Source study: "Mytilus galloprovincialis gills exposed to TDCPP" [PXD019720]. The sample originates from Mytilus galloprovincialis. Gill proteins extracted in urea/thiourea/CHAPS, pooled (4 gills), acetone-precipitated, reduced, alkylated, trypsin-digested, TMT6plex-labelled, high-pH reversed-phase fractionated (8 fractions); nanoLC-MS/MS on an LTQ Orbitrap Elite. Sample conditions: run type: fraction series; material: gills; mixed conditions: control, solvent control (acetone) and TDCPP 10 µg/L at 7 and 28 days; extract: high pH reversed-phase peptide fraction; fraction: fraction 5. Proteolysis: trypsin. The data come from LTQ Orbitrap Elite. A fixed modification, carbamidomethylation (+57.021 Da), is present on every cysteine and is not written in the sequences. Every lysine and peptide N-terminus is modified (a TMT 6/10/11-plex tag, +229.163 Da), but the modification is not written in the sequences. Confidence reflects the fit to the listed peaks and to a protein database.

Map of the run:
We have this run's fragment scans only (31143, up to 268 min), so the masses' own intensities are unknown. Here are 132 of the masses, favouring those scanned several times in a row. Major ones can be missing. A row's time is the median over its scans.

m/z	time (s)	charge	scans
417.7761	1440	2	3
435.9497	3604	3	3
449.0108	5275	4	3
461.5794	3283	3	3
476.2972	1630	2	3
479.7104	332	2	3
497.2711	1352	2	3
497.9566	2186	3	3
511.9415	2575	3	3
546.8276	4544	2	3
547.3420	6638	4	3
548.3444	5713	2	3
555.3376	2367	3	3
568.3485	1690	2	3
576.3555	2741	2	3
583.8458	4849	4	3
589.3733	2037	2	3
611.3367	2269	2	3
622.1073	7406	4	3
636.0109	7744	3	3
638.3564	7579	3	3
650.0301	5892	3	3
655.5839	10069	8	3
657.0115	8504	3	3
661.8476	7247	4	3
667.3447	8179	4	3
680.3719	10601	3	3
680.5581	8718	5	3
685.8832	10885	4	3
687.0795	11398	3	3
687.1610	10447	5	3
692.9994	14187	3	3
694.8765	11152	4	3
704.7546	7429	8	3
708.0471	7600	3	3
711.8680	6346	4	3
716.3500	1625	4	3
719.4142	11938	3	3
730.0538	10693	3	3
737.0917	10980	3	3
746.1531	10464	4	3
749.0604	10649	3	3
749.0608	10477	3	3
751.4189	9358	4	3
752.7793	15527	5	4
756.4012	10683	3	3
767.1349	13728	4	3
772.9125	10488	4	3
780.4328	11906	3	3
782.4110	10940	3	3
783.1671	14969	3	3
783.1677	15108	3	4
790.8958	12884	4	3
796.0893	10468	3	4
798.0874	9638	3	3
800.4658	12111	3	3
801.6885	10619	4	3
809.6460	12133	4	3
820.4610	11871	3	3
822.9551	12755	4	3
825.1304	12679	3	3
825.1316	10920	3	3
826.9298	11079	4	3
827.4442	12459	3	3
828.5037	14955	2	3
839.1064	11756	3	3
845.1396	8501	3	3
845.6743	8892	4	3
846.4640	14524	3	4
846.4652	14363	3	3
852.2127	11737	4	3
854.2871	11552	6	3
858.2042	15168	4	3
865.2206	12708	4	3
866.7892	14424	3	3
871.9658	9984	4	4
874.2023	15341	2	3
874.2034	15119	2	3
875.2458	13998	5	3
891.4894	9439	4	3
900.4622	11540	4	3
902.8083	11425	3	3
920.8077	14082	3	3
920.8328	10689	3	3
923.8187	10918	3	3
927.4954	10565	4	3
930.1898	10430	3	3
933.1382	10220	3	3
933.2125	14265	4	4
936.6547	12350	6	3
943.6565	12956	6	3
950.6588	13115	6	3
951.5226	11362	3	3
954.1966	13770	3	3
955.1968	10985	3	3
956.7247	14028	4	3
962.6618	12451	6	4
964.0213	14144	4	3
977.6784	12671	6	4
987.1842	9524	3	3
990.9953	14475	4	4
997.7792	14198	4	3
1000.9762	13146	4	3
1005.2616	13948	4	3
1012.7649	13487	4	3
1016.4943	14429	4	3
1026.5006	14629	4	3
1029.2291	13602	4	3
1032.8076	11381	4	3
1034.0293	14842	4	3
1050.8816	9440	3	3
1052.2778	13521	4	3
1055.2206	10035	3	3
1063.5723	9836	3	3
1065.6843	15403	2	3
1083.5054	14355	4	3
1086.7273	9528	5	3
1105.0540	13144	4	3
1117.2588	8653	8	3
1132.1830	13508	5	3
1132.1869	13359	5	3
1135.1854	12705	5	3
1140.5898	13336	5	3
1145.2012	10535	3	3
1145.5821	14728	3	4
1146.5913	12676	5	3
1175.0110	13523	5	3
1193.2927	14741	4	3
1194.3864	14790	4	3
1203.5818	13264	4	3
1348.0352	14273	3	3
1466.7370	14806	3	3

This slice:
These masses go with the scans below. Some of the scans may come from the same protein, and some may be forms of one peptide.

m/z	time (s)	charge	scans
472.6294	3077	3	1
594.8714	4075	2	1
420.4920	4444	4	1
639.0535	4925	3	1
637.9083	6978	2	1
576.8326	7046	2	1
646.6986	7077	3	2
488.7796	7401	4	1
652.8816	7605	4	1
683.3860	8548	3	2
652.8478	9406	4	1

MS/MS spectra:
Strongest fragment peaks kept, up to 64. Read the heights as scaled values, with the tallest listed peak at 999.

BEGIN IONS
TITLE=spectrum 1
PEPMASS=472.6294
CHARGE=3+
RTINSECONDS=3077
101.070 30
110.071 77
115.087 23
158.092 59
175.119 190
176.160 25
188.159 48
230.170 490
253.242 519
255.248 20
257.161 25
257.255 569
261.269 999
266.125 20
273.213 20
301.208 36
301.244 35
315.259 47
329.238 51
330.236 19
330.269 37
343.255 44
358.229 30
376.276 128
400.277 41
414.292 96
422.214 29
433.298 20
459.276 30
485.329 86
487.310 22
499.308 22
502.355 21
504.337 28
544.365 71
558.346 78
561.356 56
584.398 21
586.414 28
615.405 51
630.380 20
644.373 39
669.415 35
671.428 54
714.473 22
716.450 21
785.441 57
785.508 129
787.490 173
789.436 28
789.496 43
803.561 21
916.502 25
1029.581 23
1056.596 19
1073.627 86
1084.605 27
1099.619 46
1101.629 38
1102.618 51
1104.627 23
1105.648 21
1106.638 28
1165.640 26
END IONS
Peptide matches:
1. IAAQGDKVR [0.65]
2. other [0.35]
Source protein: glutamate--tRNA ligase (MGAL_10B036714, A0A8B6CIW3), if the peptide is right
Identified fragments: intact tag (230.170), y1 (175.119), b2 (414.292), b3 (485.329), y8 (1073.627), y1-NH3 (158.092), b6 (785.441), a1 (315.259), b1 (343.255), imm Q (101.070), y2-NH3 (257.161), y8-NH3 (1056.596)

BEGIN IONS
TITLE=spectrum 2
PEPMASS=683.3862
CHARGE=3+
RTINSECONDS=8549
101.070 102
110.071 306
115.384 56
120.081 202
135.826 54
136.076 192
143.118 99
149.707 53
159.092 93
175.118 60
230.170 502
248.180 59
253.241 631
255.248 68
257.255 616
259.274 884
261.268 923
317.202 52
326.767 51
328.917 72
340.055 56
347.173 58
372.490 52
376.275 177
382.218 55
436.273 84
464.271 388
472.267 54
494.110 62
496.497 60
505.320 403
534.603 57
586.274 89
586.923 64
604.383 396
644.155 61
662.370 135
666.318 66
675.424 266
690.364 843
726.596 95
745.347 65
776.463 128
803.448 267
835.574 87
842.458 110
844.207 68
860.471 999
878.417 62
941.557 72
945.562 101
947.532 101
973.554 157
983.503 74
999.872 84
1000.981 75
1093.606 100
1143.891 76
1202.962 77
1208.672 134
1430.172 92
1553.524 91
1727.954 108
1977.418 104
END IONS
Peptide matches:
1. SFPELGIQGNTAVEK [0.99]
Source protein: glutamate--tRNA ligase (MGAL_10B036714, A0A8B6CIW3)
Identified fragments: b6 (860.471), b4 (690.364), intact tag (230.170), y2 (505.320), y3 (604.383), b2 (464.271), b5 (803.448), y4 (675.424), imm F (120.081), y1 (376.275), b7 (973.554), a4 (662.370), b6-H2O (842.458), imm Q (101.070), y7 (947.532), a7 (945.562), a2 (436.273), b1 (317.202)

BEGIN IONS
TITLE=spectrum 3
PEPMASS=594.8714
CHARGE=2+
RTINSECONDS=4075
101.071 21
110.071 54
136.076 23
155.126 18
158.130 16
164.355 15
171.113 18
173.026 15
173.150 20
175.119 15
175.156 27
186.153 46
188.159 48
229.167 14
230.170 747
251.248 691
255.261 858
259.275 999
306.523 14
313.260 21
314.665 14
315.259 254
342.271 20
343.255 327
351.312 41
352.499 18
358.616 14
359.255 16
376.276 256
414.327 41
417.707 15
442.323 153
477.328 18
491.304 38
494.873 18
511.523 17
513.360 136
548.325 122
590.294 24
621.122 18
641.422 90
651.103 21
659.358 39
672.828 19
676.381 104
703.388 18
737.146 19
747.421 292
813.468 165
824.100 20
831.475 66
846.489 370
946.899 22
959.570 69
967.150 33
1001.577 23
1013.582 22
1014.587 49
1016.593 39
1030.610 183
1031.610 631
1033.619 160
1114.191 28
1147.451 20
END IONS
Peptide matches:
1. IVAQGDK [0.99]
Source protein: a variant or close relative of glutamate--tRNA ligase (MGAL_10B036714, A0A8B6CIW3)
Identified fragments: intact tag (230.170), y6 (846.489), b1 (343.255), y5 (747.421), y1 (376.276), a1 (315.259), b6 (813.468), b2 (442.323), b3 (513.360), y3 (548.325), y4 (676.381), b4 (641.422), a2 (414.327), y4-NH3 (659.358), y2 (491.304), imm Q (101.071)

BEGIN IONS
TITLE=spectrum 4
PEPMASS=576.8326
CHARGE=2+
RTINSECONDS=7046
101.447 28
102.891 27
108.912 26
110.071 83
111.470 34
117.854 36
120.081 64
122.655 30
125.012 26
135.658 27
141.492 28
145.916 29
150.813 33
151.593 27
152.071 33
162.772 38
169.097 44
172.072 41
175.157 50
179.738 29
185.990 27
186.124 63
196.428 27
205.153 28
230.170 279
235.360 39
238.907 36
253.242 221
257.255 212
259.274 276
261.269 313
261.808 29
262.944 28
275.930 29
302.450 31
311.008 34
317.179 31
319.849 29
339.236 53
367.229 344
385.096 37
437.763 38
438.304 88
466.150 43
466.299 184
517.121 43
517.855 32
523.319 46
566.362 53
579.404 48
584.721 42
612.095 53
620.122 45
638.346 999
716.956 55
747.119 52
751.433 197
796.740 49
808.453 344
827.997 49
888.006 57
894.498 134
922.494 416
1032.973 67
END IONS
Peptide matches:
1. HVGDLGNVL [0.98]
Source protein: superoxide dismutase (MGAL_10B067307, A0A8B6HN15)
Identified fragments: b4 (638.346), b7 (922.494), b1 (367.229), b6 (808.453), intact tag (230.170), b5 (751.433), b2 (466.299), a7 (894.498), a2 (438.304), imm H (110.071), a1 (339.236), b3 (523.319), internal GN (172.072)

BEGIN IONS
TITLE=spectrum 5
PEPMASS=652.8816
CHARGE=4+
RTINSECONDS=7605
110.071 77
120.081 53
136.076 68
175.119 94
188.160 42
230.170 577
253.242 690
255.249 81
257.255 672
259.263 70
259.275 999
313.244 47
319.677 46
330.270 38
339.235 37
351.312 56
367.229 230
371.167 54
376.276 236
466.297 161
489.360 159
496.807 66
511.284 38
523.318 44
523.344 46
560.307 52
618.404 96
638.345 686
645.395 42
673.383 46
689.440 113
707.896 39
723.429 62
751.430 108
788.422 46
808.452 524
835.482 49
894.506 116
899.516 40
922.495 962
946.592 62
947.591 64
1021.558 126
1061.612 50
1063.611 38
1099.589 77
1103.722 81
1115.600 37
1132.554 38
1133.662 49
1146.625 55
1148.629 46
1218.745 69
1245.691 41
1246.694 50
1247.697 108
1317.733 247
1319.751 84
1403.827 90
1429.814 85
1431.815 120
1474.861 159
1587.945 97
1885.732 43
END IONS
Compared with scan 4, this peptide measures about 1455.85 Da heavier. Recurring here: scan 4's b1, b2, b3, b4, b5, b6 and b7.
Peptide matches:
1. HVGDLGNVLANADGKAEIK [0.99]
Source protein: superoxide dismutase (MGAL_10B067307, A0A8B6HN15)
Identified fragments: b7 (922.495), b4 (638.345), intact tag (230.170), b6 (808.452), y1 (376.276), b1 (367.229), b2 (466.297), y2 (489.360), y10 (1474.861), b8 (1021.558), y4 (689.440), b5 (751.430), y11 (1587.945), y3 (618.404), y9 (1403.827), y6 (1103.722), imm H (110.071), y7 (1218.745), b4^2 (319.677), b3 (523.318), y8^2 (645.395), b8^2 (511.284), a1 (339.235)

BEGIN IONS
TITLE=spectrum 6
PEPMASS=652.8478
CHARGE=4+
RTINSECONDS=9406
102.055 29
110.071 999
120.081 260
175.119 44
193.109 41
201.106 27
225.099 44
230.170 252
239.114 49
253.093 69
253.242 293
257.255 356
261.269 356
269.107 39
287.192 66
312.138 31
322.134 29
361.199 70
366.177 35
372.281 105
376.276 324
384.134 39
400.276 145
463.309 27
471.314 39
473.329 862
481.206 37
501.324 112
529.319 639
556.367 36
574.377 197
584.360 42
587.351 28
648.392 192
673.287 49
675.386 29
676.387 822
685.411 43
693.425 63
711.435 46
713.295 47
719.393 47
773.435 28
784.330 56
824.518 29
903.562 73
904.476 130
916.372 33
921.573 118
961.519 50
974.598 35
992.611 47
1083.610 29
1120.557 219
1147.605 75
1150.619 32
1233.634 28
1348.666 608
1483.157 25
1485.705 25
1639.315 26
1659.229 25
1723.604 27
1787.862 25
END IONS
Peptide matches:
1. GIEFPMTDLDHMAPIHTPK [0.99]
Source protein: VHS domain-containing protein (MGAL_10B055244, A0A8B6DJ40)
Identified fragments: imm H (110.071), y2 (473.329), b4 (676.387), b3 (529.319), b10 (1348.666), y1 (376.276), imm F (120.081), intact tag (230.170), b8 (1120.557), y3 (574.377), a4 (648.392), b2 (400.276), b6 (904.476), y6 (921.573), a3 (501.324), a2 (372.281), y6-H2O (903.562), internal DH (253.093), b1 (287.192), y4-H2O (693.425), internal PMTDLD (673.287), internal HT (239.114), y7 (992.611), y4 (711.435), internal DH-CO (225.099), internal HM (269.107), internal DHM (384.134), internal DLDH (481.206), y3-H2O (556.367), y7-H2O (974.598), internal LDH (366.177), y5 (824.518), imm E (102.055), b5 (773.435), b9 (1233.634)

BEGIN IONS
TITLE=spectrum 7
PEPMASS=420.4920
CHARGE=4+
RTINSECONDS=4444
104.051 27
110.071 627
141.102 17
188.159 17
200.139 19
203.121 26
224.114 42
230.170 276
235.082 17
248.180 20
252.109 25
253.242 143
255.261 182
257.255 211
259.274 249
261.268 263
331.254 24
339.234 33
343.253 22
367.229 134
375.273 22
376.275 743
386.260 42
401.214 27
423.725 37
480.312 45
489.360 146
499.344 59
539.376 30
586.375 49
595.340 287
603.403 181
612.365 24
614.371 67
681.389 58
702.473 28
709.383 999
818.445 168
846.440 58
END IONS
Peptide matches:
1. HLDNHMVNIK [0.99]
Source protein: DnaJ homolog subfamily B member 11 (MGAL_10B002755, A0A8B6DP55)
Identified fragments: b4 (709.383), y1 (376.275), imm H (110.071), b3 (595.340), intact tag (230.170), y3 (603.403), a5 (818.445), y2 (489.360), b1 (367.229), b5 (846.440), a4 (681.389), y3-NH3 (586.375), b2 (480.312), internal NH-CO (224.114), b5^2 (423.725), a1 (339.234), y4 (702.473), imm M (104.051), internal NH (252.109)

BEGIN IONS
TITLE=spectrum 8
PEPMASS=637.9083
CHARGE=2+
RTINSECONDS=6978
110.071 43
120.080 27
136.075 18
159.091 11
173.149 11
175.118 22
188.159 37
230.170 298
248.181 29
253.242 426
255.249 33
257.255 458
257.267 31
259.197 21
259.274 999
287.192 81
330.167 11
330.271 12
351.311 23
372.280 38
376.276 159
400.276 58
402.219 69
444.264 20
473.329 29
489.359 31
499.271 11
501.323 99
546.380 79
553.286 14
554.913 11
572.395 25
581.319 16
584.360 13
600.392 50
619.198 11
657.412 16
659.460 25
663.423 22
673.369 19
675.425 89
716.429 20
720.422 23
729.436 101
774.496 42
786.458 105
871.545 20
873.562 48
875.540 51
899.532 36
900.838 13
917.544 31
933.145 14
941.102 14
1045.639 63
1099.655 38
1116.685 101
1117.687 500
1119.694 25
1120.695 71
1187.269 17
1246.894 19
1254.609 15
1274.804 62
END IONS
Peptide matches:
1. GLTVEGLK [0.95]
Source protein: glutamate--tRNA ligase (MGAL_10B036714, A0A8B6CIW3)
Identified fragments: intact tag (230.170), y1 (376.276), b6 (786.458), b5 (729.436), b3 (501.323), y4 (675.425), b1 (287.192), y3 (546.380), parent (1274.804), b2 (400.276), y6 (875.540), b4 (600.392), y5 (774.496), a2 (372.280), b7 (899.532), y2 (489.359), a3 (473.329), a4 (572.395), a1 (259.197), a7 (871.545), y4-H2O (657.412), internal TVE (330.167)

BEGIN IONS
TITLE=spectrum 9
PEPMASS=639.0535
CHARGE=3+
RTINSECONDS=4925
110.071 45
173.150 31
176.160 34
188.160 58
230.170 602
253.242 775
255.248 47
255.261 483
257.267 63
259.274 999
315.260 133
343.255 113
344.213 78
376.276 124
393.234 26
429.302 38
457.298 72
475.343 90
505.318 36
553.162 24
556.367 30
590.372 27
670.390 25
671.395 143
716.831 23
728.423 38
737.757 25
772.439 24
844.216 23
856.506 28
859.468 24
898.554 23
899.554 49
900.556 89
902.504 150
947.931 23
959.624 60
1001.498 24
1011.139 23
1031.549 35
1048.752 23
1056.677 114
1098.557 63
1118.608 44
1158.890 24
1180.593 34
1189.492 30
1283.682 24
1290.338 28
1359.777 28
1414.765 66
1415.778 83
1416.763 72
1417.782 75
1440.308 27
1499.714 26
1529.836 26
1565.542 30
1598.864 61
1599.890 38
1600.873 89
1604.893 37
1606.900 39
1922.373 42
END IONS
Peptide matches:
1. NIVDTSPPKEK [0.90]
Source protein: MYCBP-associated protein (MGAL_10B006969, A0A8B6BIY8)
Identified fragments: intact tag (230.170), b4 (671.395), y1 (376.276), y5 (1056.677), b1 (344.213), b2 (457.298), y4 (959.624), a2 (429.302), y2 (505.318), b3 (556.367), y8 (1359.777), b5 (772.439), b6 (859.468)

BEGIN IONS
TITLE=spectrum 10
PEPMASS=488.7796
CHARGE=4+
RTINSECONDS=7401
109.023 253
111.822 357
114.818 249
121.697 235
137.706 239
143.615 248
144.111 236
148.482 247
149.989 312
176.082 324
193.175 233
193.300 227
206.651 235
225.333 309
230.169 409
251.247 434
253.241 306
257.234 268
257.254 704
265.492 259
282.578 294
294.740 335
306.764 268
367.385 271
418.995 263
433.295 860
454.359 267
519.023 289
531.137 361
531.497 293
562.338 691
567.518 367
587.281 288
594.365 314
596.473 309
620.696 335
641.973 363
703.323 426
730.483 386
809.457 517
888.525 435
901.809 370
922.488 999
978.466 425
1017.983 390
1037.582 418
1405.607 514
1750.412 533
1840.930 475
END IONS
Peptide matches:
1. HVGDLGNVLANAEGK [0.60]
2. other [0.40]
Source protein: a variant or close relative of superoxide dismutase (MGAL_10B067307, A0A8B6HN15), if the peptide is right
Identified fragments: b7 (922.488), y2 (433.295), y3 (562.338), intact tag (230.169)

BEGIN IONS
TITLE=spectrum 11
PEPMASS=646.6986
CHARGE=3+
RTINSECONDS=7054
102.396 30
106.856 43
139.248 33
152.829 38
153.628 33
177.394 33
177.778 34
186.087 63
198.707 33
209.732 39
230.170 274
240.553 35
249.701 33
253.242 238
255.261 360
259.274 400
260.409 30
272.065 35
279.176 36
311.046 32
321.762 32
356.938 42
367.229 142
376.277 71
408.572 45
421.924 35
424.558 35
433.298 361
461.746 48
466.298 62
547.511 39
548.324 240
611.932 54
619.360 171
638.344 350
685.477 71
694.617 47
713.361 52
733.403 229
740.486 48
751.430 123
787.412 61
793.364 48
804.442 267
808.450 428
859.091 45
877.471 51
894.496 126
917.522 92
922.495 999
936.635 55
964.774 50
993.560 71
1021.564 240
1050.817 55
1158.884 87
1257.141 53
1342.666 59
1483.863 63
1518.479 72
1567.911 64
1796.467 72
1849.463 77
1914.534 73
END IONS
Compared with scan 5, the neutral mass is about 670.42 Da lighter. The peaks in common include that scan's b1, b2, b4, b5, b6, b7, b8 and y1. Shifted by that mass: scan 5's y6 to 433.298 (y2 here), y7 to 548.324 (y3 here), y9 to 733.403 (y5 here), y10 to 804.442 (y6 here), y11 to 917.522 (y7 here).
Peptide matches:
1. HVGDLGNVLANADGK [0.99]
Source protein: superoxide dismutase (MGAL_10B067307, A0A8B6HN15)
Identified fragments: b7 (922.495), b6 (808.450), y2 (433.298), b4 (638.344), intact tag (230.170), y6 (804.442), y3 (548.324), b8 (1021.564), y5 (733.403), y4 (619.360), b1 (367.229), a7 (894.496), b5 (751.430), y7 (917.522), y1 (376.277), internal AN (186.087), b2 (466.298), y6-NH3 (787.412), b7^2 (461.746)

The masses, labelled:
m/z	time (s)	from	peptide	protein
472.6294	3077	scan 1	IAAQGDKVR (uncertain)	glutamate--tRNA ligase (A0A8B6CIW3), if the peptide is right
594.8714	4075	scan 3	IVAQGDK	a variant or close relative of glutamate--tRNA ligase (A0A8B6CIW3)
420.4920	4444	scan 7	HLDNHMVNIK	DnaJ homolog subfamily B member 11 (A0A8B6DP55)
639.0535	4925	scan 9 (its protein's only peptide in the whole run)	NIVDTSPPKEK	MYCBP-associated protein (A0A8B6BIY8) (rests on one peptide)
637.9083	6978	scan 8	GLTVEGLK	glutamate--tRNA ligase (A0A8B6CIW3)
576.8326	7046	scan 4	HVGDLGNVL	superoxide dismutase (A0A8B6HN15)
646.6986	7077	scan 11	HVGDLGNVLANADGK	superoxide dismutase (A0A8B6HN15)
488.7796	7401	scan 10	HVGDLGNVLANAEGK (uncertain)	a variant or close relative of superoxide dismutase (A0A8B6HN15), if the peptide is right
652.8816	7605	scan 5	HVGDLGNVLANADGKAEIK	superoxide dismutase (A0A8B6HN15)
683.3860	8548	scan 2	SFPELGIQGNTAVEK	glutamate--tRNA ligase (A0A8B6CIW3)
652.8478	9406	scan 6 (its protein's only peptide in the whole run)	GIEFPMTDLDHMAPIHTPK	VHS domain-containing protein (A0A8B6DJ40) (rests on one peptide)

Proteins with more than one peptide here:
- Scans 2, 3 and 8: 3 peptides of glutamate--tRNA ligase (MGAL_10B036714, A0A8B6CIW3) or of its close relatives. Scan 1 may belong here too.
- Scans 4, 5 and 11: 3 peptides of superoxide dismutase (MGAL_10B067307, A0A8B6HN15). These scans cover residues 105-123 of its 179 residues. Scan 10 may belong here too.